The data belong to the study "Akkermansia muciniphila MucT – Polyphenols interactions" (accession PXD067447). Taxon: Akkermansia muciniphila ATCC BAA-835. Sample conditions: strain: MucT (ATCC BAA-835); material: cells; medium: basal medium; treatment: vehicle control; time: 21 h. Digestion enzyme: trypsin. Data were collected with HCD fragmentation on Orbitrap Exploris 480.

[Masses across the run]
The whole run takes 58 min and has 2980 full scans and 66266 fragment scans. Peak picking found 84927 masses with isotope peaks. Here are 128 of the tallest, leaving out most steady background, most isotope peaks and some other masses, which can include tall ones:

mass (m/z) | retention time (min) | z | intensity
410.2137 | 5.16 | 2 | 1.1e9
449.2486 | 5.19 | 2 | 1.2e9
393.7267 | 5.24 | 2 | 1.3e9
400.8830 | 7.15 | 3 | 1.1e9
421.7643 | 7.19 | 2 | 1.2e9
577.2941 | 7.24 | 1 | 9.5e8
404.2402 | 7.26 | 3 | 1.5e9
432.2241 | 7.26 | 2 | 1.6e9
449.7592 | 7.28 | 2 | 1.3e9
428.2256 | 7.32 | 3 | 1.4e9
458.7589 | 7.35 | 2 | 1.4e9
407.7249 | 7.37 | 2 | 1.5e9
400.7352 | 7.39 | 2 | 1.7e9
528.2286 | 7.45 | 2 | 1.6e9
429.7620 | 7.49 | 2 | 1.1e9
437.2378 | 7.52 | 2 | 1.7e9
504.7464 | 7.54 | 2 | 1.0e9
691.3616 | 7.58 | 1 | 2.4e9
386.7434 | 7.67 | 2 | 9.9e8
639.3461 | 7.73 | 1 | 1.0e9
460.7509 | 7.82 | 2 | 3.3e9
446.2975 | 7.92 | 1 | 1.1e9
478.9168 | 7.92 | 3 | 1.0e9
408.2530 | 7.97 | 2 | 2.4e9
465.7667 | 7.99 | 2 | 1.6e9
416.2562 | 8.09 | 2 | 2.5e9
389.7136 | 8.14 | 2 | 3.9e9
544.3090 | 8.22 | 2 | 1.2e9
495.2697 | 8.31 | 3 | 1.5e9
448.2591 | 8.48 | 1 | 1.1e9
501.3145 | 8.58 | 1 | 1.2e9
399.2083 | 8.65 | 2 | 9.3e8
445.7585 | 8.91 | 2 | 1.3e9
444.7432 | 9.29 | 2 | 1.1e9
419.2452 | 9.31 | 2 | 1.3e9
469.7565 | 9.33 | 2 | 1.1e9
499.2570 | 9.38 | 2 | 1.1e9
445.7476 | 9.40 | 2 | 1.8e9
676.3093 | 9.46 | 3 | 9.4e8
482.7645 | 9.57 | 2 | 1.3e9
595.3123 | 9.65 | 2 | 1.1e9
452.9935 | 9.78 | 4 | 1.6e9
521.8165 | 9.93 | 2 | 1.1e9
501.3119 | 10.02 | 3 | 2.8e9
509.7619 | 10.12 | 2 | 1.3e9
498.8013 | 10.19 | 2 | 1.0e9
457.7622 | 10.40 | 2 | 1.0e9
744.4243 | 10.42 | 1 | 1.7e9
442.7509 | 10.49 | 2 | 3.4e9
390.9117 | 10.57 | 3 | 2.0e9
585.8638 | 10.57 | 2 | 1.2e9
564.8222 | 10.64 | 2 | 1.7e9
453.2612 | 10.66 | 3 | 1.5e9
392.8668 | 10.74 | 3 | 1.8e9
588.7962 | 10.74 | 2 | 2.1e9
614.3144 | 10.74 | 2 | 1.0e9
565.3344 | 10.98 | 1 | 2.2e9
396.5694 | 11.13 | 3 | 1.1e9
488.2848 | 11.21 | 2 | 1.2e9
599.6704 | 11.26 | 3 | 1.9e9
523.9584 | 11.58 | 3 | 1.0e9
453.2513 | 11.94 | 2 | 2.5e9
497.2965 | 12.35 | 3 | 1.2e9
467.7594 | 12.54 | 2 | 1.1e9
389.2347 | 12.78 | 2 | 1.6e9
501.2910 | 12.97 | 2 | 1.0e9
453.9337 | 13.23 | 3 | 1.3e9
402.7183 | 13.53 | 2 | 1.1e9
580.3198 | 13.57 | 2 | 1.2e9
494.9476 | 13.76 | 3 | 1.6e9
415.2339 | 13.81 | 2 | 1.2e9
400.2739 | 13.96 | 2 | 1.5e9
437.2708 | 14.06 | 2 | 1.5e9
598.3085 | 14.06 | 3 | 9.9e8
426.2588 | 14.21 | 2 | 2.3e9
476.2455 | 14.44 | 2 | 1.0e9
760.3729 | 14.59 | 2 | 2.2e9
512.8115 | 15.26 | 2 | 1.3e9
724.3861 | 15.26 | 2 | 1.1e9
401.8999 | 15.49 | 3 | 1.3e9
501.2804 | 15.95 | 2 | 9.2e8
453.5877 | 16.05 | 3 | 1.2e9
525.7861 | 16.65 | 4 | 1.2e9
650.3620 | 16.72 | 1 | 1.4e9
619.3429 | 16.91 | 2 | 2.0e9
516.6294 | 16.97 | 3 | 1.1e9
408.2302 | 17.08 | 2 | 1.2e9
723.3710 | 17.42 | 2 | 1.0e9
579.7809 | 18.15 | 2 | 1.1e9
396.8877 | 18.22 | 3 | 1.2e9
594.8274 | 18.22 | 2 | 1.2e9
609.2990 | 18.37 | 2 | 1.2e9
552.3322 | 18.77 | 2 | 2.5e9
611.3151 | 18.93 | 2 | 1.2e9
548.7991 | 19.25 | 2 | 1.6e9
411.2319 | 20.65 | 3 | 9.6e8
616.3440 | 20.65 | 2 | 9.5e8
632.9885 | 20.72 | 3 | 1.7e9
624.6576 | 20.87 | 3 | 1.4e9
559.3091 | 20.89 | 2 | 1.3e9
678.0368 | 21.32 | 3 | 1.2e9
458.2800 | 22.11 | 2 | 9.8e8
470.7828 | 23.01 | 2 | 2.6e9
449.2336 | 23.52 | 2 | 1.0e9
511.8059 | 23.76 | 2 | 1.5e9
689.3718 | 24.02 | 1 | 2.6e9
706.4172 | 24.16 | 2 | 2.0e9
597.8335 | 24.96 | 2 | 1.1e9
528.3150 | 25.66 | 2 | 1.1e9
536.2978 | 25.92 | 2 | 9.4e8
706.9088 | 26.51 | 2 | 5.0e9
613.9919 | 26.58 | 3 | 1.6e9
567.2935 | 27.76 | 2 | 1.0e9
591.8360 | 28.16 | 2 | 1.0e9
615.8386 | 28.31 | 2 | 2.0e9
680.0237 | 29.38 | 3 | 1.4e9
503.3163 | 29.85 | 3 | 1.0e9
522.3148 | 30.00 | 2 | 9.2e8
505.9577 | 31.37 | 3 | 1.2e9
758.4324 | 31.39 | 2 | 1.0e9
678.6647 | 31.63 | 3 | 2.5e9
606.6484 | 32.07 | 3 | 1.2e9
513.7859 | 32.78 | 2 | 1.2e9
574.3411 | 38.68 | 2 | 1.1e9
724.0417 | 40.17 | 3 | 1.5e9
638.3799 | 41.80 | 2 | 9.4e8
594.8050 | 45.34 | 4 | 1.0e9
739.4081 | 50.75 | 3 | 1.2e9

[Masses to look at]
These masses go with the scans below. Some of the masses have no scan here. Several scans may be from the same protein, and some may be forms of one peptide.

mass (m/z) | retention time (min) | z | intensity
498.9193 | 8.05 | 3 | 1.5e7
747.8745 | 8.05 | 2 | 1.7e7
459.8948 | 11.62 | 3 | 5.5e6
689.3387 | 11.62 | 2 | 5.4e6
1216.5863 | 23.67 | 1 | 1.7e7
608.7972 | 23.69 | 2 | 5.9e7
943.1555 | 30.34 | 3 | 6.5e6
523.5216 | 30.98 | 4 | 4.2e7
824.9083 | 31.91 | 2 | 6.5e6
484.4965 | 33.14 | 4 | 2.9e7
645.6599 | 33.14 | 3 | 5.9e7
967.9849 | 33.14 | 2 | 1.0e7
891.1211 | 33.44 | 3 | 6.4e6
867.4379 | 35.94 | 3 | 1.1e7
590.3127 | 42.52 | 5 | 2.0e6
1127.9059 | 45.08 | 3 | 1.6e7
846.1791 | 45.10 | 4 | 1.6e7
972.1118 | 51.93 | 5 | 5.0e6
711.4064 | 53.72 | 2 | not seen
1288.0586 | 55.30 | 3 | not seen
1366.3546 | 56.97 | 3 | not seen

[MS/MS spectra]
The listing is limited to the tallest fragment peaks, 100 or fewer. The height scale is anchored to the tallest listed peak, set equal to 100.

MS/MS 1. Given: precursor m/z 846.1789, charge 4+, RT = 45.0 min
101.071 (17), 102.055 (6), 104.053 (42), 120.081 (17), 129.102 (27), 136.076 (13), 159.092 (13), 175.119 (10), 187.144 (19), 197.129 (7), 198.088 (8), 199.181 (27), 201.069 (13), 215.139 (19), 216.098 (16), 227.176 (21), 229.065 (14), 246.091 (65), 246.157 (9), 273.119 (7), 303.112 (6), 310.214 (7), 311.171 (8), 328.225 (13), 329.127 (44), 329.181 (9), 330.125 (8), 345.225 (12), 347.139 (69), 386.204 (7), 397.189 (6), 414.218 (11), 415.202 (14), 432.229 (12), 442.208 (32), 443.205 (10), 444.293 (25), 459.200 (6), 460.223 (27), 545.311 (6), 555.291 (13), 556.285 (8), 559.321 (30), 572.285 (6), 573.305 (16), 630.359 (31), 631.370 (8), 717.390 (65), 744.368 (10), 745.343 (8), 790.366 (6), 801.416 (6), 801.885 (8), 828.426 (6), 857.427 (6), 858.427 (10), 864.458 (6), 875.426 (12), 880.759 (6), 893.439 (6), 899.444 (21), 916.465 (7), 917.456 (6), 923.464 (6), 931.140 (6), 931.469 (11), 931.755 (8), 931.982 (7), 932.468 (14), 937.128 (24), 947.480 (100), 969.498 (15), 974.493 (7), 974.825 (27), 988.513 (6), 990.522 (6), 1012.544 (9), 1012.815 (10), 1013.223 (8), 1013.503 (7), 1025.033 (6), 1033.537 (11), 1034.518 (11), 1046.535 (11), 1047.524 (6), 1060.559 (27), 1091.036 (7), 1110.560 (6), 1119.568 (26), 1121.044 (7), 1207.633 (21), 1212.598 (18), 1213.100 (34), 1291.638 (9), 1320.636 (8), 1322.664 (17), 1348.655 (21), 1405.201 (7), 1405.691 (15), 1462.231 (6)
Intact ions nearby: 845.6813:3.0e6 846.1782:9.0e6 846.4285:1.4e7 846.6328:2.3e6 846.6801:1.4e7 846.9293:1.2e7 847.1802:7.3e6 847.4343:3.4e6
Assignment: MNTIIIGSQWGDEGKGKMIDFLTESADVVAR
Reliability: confident
Annotation: 101.071 immonium Q; 102.055 immonium E; 104.053 immonium M; 120.081 immonium F; 159.092 immonium W; 175.119 y1; 187.144 int(TI-CO); 197.129 int(TI-H2O); 198.088 int(NT-H2O); 199.181 int(II-CO); 215.139 int(TI); 216.098 int(NT); 227.176 int(II); 229.065 b2-NH3; 246.091 b2; 246.157 y2; 273.119 int(GSQ); 310.214 int(TII-H2O); 311.171 int(NTI-H2O); 328.225 int(TII); 329.127 b3-H2O; 329.181 int(NTI); 345.225 y3; 347.139 b3; 386.204 int(IGSQ); 432.229 a4; 442.208 b4-H2O; 444.293 y4; 459.200 int(GSQW); 460.223 b4; 545.311 a5; 555.291 b5-H2O; 556.285 b5-NH3; 559.321 y5; 573.305 b5; 630.359 y6; 717.390 y7; 828.426 y8-H2O; 899.444 y25+++; 931.982 y17-NH3++; 937.128 y26+++; 947.480 y9; 974.825 y27+++; 1033.537 y19++; 1060.559 y10; 1110.560 y21-H2O++; 1119.568 y21++; 1207.633 y11; 1212.598 y22++; 1213.100 y22++ isotope; 1322.664 y12; 1348.655 y25++; 1405.201 y26++; 1405.691 y26++ isotope

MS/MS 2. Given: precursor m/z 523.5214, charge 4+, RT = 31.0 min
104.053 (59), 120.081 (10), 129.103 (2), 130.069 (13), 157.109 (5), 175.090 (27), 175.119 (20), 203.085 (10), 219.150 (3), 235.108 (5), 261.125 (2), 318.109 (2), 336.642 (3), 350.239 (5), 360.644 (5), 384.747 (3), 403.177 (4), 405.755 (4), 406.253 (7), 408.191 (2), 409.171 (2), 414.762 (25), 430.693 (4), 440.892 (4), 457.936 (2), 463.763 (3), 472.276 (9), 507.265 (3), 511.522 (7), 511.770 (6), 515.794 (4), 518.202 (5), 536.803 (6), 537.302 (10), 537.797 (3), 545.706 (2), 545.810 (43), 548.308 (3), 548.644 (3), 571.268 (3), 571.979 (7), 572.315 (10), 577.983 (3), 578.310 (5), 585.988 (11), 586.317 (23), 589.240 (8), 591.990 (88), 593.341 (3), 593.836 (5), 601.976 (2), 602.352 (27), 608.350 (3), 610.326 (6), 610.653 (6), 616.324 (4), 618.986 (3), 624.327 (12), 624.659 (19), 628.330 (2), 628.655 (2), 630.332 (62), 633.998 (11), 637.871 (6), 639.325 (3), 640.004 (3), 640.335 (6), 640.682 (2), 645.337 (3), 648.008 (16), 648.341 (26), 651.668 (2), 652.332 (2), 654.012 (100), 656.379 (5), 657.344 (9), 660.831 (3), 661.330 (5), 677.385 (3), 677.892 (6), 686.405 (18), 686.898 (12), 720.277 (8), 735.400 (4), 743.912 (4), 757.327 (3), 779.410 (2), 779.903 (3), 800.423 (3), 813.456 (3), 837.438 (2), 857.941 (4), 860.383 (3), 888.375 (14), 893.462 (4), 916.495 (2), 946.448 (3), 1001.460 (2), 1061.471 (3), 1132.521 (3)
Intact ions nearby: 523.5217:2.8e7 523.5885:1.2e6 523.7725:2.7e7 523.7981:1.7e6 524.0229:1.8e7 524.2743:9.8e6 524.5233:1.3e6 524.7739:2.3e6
Assignment: MADMRDPAIFDEVLRRR
Reliability: confident
Annotation: 104.053 immonium M; 120.081 immonium F; 157.109 y1-H2O; 175.090 a2; 175.119 y1; 203.085 b2; 318.109 b3; 350.239 y5++; 360.644 b6++; 403.177 int(DMR); 405.755 y6-H2O++; 406.253 y6-NH3++; 409.171 b7++; 414.762 y6++; 457.936 y11+++; 463.763 y7-NH3++; 472.276 y7++; 518.202 int(DMRD); 536.803 y8-H2O++; 537.302 y8-NH3++; 545.810 y8++; 548.308 y13+++; 548.644 y13+++ isotope; 591.990 y14+++; 593.341 y9-H2O++; 593.836 y9-NH3++; 602.352 y9++; 630.332 y15+++; 637.871 y10++; 654.012 y16+++; 677.385 y11-H2O++; 720.277 b6; 735.400 y12-NH3++; 743.912 y12++; 813.456 y13-NH3++; 888.375 b8; 1001.460 b9

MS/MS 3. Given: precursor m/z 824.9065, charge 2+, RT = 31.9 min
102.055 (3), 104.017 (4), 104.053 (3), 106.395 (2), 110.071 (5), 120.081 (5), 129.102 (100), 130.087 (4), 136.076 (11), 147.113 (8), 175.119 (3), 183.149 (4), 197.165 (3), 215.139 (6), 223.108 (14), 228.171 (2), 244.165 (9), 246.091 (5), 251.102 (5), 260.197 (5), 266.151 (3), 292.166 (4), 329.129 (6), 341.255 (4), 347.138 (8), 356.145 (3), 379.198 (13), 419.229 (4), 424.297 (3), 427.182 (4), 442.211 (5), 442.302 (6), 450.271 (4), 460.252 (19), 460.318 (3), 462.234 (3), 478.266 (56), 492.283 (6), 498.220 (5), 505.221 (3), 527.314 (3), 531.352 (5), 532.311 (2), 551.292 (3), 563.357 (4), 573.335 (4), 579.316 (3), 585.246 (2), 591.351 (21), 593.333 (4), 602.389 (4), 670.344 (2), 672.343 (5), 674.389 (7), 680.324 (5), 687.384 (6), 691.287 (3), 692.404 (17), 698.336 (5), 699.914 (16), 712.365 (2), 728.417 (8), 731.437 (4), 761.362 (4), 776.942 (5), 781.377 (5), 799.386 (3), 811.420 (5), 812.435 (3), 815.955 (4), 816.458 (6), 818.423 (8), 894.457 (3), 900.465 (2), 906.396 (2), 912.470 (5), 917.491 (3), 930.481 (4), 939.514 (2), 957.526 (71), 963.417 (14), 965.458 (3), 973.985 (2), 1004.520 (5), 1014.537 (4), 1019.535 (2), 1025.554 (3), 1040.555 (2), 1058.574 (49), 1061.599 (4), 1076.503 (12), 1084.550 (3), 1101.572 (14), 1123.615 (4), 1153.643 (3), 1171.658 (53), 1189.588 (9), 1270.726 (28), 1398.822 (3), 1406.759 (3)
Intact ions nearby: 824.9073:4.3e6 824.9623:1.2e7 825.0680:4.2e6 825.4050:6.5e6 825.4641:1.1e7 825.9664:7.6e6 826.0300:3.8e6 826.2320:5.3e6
Assignment: MNTIIIGSQWGDEGK
Reliability: fairly confident
Annotation: 102.055 immonium E; 104.053 immonium M; 129.102 y1-H2O; 130.087 y1-NH3; 147.113 y1; 246.091 b2; 329.129 b3-H2O; 347.138 b3; 442.211 b4-H2O; 505.221 y5; 812.435 b8-H2O; 906.396 y8; 963.417 y9; 1076.503 y10; 1189.588 y11
Probable co-eluting peptide: SYKVLTPEEAASLIK, charge 2, m/z 824.96; its peaks: 251.102 b2; 260.197 y2; 379.198 b3; 478.266 b4; 531.352 y5; 591.351 b5; 602.389 y6; 957.526 y9; 1058.574 y10; 1171.658 y11; 1270.726 y12; 1398.822 y13

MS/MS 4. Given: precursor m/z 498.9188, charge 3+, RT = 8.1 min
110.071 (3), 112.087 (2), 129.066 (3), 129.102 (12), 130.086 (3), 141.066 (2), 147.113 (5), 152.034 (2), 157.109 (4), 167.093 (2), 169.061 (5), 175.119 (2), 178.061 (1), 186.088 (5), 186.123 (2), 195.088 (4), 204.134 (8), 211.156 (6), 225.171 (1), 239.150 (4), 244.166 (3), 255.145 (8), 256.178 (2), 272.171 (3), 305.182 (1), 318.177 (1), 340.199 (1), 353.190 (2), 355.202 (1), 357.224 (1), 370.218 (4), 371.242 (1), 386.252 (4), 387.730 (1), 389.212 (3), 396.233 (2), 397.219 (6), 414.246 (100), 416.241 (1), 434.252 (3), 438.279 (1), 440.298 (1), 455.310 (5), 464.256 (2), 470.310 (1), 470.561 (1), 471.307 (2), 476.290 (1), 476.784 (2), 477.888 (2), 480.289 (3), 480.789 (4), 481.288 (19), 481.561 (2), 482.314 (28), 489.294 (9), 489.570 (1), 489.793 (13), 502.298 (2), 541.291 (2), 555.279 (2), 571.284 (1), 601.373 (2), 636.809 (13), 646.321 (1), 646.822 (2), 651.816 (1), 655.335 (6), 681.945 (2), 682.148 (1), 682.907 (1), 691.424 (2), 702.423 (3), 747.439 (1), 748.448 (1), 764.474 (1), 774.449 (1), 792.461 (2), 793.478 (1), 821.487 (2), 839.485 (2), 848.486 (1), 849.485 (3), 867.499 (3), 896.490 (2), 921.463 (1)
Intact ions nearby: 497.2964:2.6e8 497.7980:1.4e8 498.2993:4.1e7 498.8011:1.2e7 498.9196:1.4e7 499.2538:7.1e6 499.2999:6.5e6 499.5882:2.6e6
Assignment: GQGGNNAGHTVIANGK
Reliability: fairly confident
Annotation: 110.071 immonium H; 129.102 y1-H2O; 130.086 y1-NH3; 147.113 y1; 169.061 b2-NH3; 186.088 b2; 186.123 y2-H2O; 204.134 y2; 318.177 y3; 389.212 y4; 502.298 y5; 541.291 y11++; 601.373 y6; 646.321 b14++; 646.822 y14-NH3++; 655.335 y14++; 702.423 y7; 839.485 y8; 896.490 y9

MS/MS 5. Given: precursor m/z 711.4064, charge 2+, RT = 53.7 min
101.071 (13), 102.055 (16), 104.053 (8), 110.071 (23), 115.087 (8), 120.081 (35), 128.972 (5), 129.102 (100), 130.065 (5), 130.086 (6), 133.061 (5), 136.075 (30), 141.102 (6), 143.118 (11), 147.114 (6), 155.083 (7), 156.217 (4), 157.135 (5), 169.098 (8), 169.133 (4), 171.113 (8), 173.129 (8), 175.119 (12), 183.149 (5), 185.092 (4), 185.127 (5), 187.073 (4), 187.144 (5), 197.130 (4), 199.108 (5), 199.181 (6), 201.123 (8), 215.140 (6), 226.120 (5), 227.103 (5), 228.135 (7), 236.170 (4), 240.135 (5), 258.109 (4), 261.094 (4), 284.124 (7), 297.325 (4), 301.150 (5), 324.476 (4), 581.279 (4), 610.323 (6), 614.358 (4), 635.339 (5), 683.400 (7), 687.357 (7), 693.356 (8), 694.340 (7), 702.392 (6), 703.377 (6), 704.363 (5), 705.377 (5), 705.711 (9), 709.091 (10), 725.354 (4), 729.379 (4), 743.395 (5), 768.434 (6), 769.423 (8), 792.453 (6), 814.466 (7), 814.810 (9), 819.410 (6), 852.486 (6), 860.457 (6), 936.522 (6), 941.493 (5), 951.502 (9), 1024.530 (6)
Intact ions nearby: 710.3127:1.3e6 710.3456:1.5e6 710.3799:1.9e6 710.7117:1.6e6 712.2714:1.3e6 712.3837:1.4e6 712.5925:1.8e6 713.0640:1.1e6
Assignment: no peptide assigned

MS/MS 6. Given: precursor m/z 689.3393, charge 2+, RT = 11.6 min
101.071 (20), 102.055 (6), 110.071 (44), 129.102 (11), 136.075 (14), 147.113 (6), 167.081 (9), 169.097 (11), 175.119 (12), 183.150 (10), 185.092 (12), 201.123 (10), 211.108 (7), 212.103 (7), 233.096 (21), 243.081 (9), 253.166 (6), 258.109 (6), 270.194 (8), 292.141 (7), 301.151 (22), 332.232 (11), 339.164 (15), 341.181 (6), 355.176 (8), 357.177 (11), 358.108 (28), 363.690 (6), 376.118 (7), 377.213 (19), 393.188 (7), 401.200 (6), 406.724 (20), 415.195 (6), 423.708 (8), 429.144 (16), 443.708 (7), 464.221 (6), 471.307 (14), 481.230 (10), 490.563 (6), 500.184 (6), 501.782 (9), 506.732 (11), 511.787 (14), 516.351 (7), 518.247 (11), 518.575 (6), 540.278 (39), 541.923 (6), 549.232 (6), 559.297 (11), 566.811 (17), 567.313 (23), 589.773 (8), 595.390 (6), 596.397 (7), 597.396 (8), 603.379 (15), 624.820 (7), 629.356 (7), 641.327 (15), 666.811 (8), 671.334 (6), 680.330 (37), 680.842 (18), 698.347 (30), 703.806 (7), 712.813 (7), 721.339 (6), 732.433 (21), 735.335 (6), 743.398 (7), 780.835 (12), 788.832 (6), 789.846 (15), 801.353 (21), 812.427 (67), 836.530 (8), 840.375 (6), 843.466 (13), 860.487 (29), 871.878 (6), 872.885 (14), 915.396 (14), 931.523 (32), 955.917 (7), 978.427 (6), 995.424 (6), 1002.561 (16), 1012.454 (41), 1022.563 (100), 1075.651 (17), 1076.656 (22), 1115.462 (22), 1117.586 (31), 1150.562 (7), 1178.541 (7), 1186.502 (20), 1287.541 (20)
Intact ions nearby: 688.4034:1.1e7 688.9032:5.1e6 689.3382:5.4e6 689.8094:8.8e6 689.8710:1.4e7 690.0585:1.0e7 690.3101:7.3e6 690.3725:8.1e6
Assignment: EMDAAQESALGKK
Reliability: confident
Annotation: 101.071 immonium Q; 102.055 a1; 129.102 y1-H2O; 147.113 y1; 233.096 a2; 243.081 b2-H2O; 258.109 int(DAA); 332.232 y3; 358.108 b3-H2O; 376.118 b3; 429.144 b4-H2O; 500.184 b5-H2O; 501.782 y10++; 516.351 y5; 559.297 y11++; 603.379 y6; 624.820 y12++; 680.330 prec-H2O++; 732.433 y7; 843.466 y8-NH3; 860.487 y8; 931.523 y9; 1002.561 y10; 1117.586 y11
Probable co-eluting peptide: LRKCQNCGSSTPGHTACPNCGTYTTR, charge 4, m/z 689.81; its peaks: 175.119 y1; 270.194 b2; 377.213 y3; 540.278 y4; 629.356 b5; 641.327 y5; 698.347 y6; 743.398 b6; 801.353 y7; 915.396 y8; 1012.454 y9; 1115.462 y10; 1178.541 b11; 1186.502 y11; 1287.541 y12

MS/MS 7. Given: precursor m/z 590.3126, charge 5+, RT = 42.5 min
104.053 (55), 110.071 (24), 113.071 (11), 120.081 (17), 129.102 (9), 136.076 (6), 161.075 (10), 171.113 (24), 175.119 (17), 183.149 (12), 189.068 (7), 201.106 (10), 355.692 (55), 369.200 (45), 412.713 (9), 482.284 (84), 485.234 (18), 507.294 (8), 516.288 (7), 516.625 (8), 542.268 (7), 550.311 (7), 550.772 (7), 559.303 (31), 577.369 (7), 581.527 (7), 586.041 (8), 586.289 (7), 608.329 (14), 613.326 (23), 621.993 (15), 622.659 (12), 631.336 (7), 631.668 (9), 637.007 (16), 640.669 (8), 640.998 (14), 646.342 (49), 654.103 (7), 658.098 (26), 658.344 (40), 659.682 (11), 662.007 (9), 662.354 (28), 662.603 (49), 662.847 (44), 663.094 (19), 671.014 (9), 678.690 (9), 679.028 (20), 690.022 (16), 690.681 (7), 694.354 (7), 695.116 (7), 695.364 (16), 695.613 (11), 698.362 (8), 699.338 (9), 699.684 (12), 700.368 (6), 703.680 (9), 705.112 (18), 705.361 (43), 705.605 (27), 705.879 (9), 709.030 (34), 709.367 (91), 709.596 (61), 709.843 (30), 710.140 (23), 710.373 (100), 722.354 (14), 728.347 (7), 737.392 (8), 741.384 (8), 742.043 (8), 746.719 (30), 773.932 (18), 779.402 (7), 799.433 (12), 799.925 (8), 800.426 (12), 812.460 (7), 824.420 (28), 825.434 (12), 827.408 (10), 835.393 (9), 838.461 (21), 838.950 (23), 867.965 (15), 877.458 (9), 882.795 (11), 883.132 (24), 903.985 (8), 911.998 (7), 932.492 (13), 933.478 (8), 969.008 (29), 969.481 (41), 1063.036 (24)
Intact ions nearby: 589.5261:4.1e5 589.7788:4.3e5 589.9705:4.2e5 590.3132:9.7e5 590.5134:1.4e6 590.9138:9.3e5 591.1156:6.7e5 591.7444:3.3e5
Assignment: no confident match

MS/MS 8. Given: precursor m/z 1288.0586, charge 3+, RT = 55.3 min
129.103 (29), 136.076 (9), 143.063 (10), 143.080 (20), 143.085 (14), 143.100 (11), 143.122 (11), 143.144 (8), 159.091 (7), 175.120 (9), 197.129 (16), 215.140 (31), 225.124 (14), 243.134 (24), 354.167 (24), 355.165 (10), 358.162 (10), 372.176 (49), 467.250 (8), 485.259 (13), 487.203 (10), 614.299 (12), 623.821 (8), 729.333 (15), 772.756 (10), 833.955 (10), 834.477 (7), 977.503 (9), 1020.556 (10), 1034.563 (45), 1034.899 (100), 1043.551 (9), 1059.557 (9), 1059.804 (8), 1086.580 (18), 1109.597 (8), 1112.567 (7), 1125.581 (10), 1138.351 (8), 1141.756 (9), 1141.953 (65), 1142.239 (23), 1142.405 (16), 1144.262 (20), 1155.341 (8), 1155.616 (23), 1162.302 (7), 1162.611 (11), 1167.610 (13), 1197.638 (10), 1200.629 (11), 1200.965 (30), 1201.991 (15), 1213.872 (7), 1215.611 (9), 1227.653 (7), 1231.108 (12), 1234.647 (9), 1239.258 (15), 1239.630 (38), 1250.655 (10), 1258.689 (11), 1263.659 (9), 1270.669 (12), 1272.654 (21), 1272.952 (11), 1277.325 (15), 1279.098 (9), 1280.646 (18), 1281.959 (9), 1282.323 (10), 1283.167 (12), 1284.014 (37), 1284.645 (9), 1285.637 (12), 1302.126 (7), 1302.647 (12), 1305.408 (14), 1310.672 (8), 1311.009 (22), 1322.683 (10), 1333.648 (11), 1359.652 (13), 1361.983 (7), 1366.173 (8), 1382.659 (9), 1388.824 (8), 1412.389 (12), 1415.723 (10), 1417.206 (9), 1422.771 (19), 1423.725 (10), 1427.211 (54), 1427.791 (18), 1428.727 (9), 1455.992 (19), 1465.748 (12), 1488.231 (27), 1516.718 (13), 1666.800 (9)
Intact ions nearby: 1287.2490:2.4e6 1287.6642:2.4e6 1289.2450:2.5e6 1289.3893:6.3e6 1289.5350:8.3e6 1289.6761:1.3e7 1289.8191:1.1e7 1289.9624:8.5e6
Assignment: not identified

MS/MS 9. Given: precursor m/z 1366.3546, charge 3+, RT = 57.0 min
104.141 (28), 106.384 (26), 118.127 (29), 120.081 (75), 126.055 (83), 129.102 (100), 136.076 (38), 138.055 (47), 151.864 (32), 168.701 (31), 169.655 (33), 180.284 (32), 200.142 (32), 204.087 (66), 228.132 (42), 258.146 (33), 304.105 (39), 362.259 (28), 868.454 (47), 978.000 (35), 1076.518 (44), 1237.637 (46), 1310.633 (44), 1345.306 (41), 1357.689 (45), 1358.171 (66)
Assignment: unknown

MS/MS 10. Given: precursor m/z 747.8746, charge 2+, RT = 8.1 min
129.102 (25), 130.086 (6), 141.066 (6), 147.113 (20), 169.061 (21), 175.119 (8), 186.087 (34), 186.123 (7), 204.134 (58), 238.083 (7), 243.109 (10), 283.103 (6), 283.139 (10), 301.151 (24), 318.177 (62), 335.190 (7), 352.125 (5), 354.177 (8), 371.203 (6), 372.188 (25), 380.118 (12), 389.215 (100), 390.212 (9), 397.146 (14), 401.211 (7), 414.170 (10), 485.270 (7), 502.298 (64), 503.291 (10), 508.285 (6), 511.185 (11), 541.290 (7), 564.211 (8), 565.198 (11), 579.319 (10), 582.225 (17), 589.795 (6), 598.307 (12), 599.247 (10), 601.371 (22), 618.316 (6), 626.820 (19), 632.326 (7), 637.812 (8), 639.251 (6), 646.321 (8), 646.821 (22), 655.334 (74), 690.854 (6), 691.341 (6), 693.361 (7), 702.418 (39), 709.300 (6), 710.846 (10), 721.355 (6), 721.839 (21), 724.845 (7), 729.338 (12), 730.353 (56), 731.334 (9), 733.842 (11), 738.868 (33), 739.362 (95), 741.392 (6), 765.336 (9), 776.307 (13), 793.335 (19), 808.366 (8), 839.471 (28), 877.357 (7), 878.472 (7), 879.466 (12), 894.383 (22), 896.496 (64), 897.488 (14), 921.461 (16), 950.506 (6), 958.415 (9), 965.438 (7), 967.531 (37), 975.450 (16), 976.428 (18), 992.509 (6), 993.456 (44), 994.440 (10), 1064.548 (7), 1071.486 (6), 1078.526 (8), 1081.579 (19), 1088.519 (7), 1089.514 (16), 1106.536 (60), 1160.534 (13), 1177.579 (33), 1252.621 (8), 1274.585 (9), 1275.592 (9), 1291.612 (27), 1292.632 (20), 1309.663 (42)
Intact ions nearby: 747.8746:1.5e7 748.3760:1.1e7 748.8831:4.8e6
The same neutral mass as scan 4, at another charge and at about the same time. Recurring here: that scan's y4, y5, y6, y7, y8, y9, y11++ and y14++.
Assignment: GQGGNNAGHTVIANGK
Reliability: confident
Annotation: 129.102 y1-H2O; 130.086 y1-NH3; 147.113 y1; 169.061 b2-NH3; 186.087 b2; 186.123 y2-H2O; 204.134 y2; 243.109 b3; 283.103 b4-NH3; 301.151 y3-NH3; 318.177 y3; 371.203 y4-H2O; 372.188 y4-NH3; 389.215 y4; 397.146 b5-NH3; 414.170 b5; 485.270 y5-NH3; 502.298 y5; 511.185 b6-NH3; 541.290 y11++; 582.225 b7-NH3; 589.795 y12-NH3++; 598.307 y12++; 599.247 b7; 601.371 y6; 618.316 y13-NH3++; 626.820 y13++; 639.251 b8-NH3; 646.821 y14-NH3++; 655.334 y14++; 702.418 y7; 710.846 y15-NH3++; 738.868 prec-H2O++; 739.362 prec-NH3++; 765.336 a9; 776.307 b9-NH3; 793.335 b9; 839.471 y8; 877.357 b10-NH3; 878.472 y9-H2O; 879.466 y9-NH3; 894.383 b10; 896.496 y9; 950.506 y10-NH3; 967.531 y10; 975.450 b11-H2O; 976.428 b11-NH3; 993.456 b11; 1064.548 y11-NH3; 1081.579 y11; 1088.519 b12-H2O; 1089.514 b12-NH3; 1106.536 b12; 1160.534 b13-NH3; 1177.579 b13; 1252.621 y13; 1274.585 b14-NH3; 1275.592 b14-NH3 isotope; 1291.612 b14; 1292.632 y14-NH3; 1309.663 y14

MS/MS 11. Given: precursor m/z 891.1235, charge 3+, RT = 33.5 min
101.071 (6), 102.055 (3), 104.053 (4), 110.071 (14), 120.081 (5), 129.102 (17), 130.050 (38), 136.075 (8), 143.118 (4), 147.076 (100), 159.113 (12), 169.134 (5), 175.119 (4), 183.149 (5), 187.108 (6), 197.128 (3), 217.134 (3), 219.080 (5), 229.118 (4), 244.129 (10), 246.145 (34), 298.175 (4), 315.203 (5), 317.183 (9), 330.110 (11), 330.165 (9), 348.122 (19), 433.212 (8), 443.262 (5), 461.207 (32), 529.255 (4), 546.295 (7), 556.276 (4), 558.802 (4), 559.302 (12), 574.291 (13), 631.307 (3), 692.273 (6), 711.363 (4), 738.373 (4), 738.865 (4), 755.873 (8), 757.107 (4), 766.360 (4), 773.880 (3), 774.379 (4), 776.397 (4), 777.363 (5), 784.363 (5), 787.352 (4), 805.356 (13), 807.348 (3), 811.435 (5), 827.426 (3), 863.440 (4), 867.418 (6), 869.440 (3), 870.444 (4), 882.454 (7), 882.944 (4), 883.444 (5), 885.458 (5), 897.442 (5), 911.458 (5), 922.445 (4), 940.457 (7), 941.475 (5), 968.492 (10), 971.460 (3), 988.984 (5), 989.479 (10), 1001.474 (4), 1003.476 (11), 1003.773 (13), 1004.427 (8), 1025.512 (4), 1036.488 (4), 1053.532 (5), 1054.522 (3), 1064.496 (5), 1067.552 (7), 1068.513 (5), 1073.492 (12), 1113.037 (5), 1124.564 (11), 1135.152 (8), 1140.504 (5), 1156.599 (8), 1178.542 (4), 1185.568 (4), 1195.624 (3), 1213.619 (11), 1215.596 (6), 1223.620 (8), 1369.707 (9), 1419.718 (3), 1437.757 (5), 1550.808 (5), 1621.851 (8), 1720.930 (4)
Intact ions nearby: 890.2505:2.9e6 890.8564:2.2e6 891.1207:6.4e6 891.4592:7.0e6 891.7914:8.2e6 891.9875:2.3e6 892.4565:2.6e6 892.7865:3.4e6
Assignment: MSELIGC[Propionamide]PVTTVGVGPDREQTIAVQ
Reliability: fairly confident
Annotation: 101.071 immonium Q; 102.055 immonium E; 104.053 immonium M; 130.050 y1-NH3; 147.076 y1; 169.134 int(PV-CO); 197.128 int(PV); 219.080 b2; 229.118 y2-NH3; 246.145 y2; 298.175 int(PVT); 317.183 y3; 330.110 b3-H2O; 330.165 int(SEL); 348.122 b3; 433.212 a4; 461.207 b4; 546.295 a5; 556.276 b5-H2O; 574.291 b5; 631.307 b6; 777.363 a7; 787.352 b7-H2O; 805.356 b7; 827.426 y16-NH3++; 1001.474 b9; 1113.037 b21-NH3++; 1156.599 y10; 1185.568 b11-H2O; 1213.619 y11; 1369.707 y13

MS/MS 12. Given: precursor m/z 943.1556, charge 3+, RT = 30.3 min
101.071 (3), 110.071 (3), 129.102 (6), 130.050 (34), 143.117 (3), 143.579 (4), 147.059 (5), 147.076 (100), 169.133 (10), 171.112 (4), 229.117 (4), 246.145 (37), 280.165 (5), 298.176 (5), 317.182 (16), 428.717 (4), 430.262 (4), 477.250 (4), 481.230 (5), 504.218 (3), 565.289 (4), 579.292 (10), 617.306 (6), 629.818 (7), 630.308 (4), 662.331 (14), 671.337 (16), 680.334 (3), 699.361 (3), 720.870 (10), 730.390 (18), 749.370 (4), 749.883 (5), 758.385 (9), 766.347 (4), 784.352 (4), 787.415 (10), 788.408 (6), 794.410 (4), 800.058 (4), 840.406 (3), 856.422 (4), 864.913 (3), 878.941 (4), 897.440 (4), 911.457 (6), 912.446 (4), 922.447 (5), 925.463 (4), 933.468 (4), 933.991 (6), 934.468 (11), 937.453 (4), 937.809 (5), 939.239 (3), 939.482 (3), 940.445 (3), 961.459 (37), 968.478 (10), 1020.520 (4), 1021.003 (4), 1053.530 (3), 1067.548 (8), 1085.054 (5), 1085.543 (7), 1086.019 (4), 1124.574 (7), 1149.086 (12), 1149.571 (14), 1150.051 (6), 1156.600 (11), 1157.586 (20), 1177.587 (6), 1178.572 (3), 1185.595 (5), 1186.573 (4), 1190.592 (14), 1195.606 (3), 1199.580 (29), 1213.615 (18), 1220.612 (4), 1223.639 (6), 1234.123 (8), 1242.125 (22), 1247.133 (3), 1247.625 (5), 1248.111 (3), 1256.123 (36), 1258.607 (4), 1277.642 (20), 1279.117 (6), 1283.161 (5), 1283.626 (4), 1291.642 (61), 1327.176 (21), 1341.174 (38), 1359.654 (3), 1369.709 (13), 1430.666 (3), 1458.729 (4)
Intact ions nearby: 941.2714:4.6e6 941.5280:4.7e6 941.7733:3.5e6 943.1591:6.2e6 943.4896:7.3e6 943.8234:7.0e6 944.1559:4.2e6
Relative to scan 11, the neutral mass is about 156.10 Da heavier. Recurring here: scan 11's y1, y2, y3, y10, y11 and y13. Shifted by that mass: scan 11's b3 to 504.218 (b4 here), b4 to 617.306 (b5 here), b5 to 730.390 (b6 here), b6 to 787.415 (b7 here), b7 to 961.459 (b8 here).
Assignment: RMSELIGC[Propionamide]PVTTVGVGPDREQTIAVQ
Reliability: fairly confident
Annotation: 101.071 immonium Q; 130.050 y1-NH3; 143.117 int(IG-CO); 147.076 y1; 171.112 int(IG); 229.117 y2-NH3; 246.145 y2; 280.165 int(PVT-H2O); 298.176 int(PVT); 317.182 y3; 430.262 y4; 481.230 b8++; 504.218 b4; 579.292 b10++; 617.306 b5; 629.818 b11++; 671.337 b12-H2O++; 680.334 b12++; 720.870 b13-H2O++; 730.390 b6; 749.370 b14-H2O++; 749.883 b14-NH3++; 758.385 b14++; 787.415 b7; 788.408 y7; 933.468 b18-H2O++; 933.991 y18++; 961.459 b8; 1020.520 b19++; 1021.003 y19++; 1085.054 b20++; 1149.086 b21++; 1156.600 y10; 1157.586 b10; 1190.592 b22-H2O++; 1195.606 y11-H2O; 1199.580 b22++; 1213.615 y11; 1247.133 b23-H2O++; 1247.625 b23-NH3++; 1256.123 b23++; 1258.607 b11; 1283.161 b24-NH3++; 1291.642 b24++; 1327.176 y25-H2O++; 1341.174 b25++; 1359.654 b12; 1369.709 y13; 1458.729 b13

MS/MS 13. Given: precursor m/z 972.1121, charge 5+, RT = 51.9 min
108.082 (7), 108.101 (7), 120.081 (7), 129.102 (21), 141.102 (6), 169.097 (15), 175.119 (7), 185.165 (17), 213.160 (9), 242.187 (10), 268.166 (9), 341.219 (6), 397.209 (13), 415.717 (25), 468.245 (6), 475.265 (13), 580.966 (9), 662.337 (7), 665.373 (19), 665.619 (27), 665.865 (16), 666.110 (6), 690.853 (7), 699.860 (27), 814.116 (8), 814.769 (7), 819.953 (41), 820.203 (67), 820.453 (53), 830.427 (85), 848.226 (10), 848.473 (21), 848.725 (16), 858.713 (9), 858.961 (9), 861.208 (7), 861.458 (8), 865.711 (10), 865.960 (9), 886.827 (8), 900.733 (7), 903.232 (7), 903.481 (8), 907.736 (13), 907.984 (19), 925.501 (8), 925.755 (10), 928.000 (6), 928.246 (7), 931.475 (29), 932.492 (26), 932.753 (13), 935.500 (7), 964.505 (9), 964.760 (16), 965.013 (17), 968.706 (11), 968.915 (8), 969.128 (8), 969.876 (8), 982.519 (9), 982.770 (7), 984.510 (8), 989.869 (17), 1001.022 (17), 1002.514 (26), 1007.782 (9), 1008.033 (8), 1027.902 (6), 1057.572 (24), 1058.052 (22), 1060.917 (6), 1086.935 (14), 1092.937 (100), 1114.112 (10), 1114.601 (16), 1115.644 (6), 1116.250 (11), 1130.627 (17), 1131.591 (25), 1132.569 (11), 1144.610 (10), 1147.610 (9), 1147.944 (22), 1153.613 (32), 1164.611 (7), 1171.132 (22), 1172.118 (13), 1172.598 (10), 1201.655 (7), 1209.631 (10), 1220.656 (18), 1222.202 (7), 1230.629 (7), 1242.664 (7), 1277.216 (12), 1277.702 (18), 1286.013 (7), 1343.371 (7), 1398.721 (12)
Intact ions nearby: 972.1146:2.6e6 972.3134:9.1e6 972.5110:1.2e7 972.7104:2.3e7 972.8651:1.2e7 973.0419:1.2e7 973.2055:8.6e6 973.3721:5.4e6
Assignment: unknown

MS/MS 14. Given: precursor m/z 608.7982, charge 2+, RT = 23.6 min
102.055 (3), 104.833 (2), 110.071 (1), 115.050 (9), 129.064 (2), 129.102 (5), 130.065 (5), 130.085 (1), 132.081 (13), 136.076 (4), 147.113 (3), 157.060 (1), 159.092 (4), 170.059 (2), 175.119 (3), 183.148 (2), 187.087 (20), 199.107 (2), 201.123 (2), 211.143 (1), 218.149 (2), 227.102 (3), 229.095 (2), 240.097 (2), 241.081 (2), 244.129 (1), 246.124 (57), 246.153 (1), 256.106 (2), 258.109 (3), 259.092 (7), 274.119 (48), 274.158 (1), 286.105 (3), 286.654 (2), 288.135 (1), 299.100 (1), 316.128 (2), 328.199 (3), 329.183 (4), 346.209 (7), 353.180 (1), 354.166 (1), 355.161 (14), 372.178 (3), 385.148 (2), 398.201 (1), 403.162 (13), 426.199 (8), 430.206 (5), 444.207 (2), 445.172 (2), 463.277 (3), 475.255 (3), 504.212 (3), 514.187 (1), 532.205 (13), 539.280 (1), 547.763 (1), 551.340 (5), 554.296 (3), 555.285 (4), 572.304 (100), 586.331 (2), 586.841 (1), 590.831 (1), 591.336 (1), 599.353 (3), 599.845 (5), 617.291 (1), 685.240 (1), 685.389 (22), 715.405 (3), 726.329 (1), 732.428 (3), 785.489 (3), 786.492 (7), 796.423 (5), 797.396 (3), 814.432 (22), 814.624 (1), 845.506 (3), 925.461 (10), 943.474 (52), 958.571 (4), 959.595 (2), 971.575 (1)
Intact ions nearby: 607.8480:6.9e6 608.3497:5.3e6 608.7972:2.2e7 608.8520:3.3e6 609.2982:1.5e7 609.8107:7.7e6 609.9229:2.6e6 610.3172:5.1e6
Assignment: SWEEIPEQAK
Reliability: confident
Annotation: 102.055 immonium E; 129.102 y1-H2O; 130.085 y1-NH3; 147.113 y1; 159.092 immonium W; 183.148 int(IP-CO); 199.107 int(PE-CO); 201.123 y2-NH3; 211.143 int(IP); 218.149 y2; 227.102 int(PE); 240.097 int(EQ-H2O); 241.081 int(EE-H2O); 246.124 a2; 256.106 b2-H2O; 258.109 int(EQ); 259.092 int(EE); 274.119 b2; 286.654 y5++; 288.135 int(WE-CO); 316.128 int(WE); 328.199 y3-H2O; 329.183 y3-NH3; 346.209 y3; 354.166 int(EEI-H2O); 355.161 int(PEQ); 372.178 int(EEI); 385.148 b3-H2O; 403.162 b3; 426.199 int(PEQA); 445.172 int(WEE); 475.255 y4; 504.212 a4; 532.205 b4; 554.296 y5-H2O; 572.304 y5; 685.389 y6; 796.423 y7-H2O; 814.432 y7; 925.461 y8-H2O; 943.474 y8

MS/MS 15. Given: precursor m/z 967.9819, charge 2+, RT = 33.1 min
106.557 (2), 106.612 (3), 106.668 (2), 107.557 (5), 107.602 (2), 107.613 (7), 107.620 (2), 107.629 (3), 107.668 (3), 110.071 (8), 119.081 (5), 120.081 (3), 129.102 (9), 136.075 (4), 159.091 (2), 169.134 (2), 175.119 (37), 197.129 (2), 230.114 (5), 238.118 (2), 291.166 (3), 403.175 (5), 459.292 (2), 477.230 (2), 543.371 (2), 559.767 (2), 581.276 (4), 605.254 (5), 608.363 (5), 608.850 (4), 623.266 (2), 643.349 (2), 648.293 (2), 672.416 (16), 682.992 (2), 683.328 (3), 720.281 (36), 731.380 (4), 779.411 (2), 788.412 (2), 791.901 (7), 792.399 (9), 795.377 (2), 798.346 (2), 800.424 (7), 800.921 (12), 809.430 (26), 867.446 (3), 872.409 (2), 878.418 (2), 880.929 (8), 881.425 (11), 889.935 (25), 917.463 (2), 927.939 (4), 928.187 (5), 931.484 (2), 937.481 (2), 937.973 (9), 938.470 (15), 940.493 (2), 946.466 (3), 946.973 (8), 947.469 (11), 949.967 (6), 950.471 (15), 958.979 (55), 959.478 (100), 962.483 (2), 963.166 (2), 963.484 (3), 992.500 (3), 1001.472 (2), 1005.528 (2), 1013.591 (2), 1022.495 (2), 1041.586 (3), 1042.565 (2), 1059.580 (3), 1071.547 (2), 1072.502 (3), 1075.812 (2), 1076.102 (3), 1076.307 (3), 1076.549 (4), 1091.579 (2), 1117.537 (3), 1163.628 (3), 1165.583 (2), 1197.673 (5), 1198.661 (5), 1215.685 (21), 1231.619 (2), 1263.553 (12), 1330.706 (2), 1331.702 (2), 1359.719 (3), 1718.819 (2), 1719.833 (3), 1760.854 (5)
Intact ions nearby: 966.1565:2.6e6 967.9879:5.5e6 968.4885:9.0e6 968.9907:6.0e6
Assignment: MADMRDPAIFDEVLRR
Reliability: fairly confident
Annotation: 120.081 immonium F; 175.119 y1; 403.175 int(DMR); 543.371 y4; 605.254 b5; 672.416 y5; 720.281 b6; 800.424 y13-H2O++; 800.921 y13-NH3++; 809.430 y13++; 872.409 b15-NH3++; 880.929 b15++; 881.425 b15++ isotope; 958.979 prec-H2O++; 959.478 prec-NH3++; 1197.673 y10-H2O; 1198.661 y10-NH3; 1215.685 y10; 1263.553 b11; 1330.706 y11; 1331.702 y11 isotope; 1760.854 b15

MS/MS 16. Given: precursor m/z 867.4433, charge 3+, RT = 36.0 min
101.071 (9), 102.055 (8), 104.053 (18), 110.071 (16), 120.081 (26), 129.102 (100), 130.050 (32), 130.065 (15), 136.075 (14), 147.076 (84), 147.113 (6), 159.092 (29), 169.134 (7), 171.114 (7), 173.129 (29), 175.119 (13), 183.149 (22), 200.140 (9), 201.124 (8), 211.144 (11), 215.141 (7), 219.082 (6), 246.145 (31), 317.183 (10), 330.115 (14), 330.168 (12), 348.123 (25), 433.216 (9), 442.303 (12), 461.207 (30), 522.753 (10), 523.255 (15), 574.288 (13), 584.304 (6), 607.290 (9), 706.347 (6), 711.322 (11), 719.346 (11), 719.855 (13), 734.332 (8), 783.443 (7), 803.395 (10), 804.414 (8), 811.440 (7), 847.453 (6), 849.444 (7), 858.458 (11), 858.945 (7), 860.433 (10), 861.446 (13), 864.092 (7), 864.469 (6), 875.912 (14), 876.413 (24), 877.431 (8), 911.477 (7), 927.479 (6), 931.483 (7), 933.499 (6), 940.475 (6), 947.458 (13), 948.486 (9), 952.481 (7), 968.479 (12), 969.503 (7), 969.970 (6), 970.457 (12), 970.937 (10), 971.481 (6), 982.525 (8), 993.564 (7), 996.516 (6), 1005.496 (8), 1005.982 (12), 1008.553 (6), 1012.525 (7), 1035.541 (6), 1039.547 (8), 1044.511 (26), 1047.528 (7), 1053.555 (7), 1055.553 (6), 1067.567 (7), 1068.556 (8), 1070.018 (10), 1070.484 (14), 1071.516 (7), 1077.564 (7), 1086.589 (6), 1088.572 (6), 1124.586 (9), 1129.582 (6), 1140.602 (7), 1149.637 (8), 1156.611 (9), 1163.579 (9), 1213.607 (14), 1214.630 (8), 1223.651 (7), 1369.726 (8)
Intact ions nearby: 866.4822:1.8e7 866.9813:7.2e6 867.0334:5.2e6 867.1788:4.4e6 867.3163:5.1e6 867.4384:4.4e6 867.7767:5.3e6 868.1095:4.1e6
Relative to scan 11, the neutral mass is about 71.04 Da lighter. Shared peaks include scan 11's b4, b5, y1, y2, y3, y10, y11 and y13. Shifted by that mass: that scan's b7 to 734.332.
Assignment: MSELIGCPVTTVGVGPDREQTIAVQ
Reliability: confident
Annotation: 101.071 immonium Q; 102.055 immonium E; 104.053 immonium M; 130.050 y1-NH3; 147.076 y1; 219.082 b2; 246.145 y2; 317.183 y3; 330.115 b3-H2O; 330.168 int(SEL); 348.123 b3; 433.216 a4; 461.207 b4; 574.288 b5; 734.332 b7; 861.446 prec-H2O+++; 927.479 y8-NH3; 971.481 b19++; 1005.496 y20-NH3++; 1156.611 y10; 1213.607 y11; 1369.726 y13

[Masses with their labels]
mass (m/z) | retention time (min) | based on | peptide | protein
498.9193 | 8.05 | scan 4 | GQGGNNAGHTVIANGK | purA
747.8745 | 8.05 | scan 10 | GQGGNNAGHTVIANGK | purA
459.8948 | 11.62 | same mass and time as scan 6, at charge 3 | EMDAAQESALGKK | purA
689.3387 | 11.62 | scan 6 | EMDAAQESALGKK | purA
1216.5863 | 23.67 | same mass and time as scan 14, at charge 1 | SWEEIPEQAK | purA
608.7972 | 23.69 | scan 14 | SWEEIPEQAK | purA
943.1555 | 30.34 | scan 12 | RMSELIGC[Propionamide]PVTTVGVGPDREQTIAVQ | purA
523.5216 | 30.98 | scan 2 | MADMRDPAIFDEVLRRR | purA
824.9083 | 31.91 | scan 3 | MNTIIIGSQWGDEGK | purA
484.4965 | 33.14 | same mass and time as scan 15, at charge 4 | MADMRDPAIFDEVLRR | purA
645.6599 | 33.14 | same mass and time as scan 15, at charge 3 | MADMRDPAIFDEVLRR | purA
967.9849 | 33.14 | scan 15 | MADMRDPAIFDEVLRR | purA
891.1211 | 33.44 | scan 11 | MSELIGC[Propionamide]PVTTVGVGPDREQTIAVQ | purA
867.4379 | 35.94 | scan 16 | MSELIGCPVTTVGVGPDREQTIAVQ | purA
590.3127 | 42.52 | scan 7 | no label | -
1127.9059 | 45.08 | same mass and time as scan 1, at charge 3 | MNTIIIGSQWGDEGKGKMIDFLTESADVVAR | purA
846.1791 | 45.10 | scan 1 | MNTIIIGSQWGDEGKGKMIDFLTESADVVAR | purA
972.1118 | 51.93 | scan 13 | no label | -
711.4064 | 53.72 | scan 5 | no label | -
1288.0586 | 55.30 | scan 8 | no label | -
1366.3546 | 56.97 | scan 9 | no label | -

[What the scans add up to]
- Scans 1, 2, 3, 4, 6, 10, 11, 12, 14, 15 and 16: 9 peptides of Adenylosuccinate synthetase (purA, B2UPQ6). These scans cover residues 1-47, 112-124, 148-164, 384-393 and 398-423 of its 423 residues.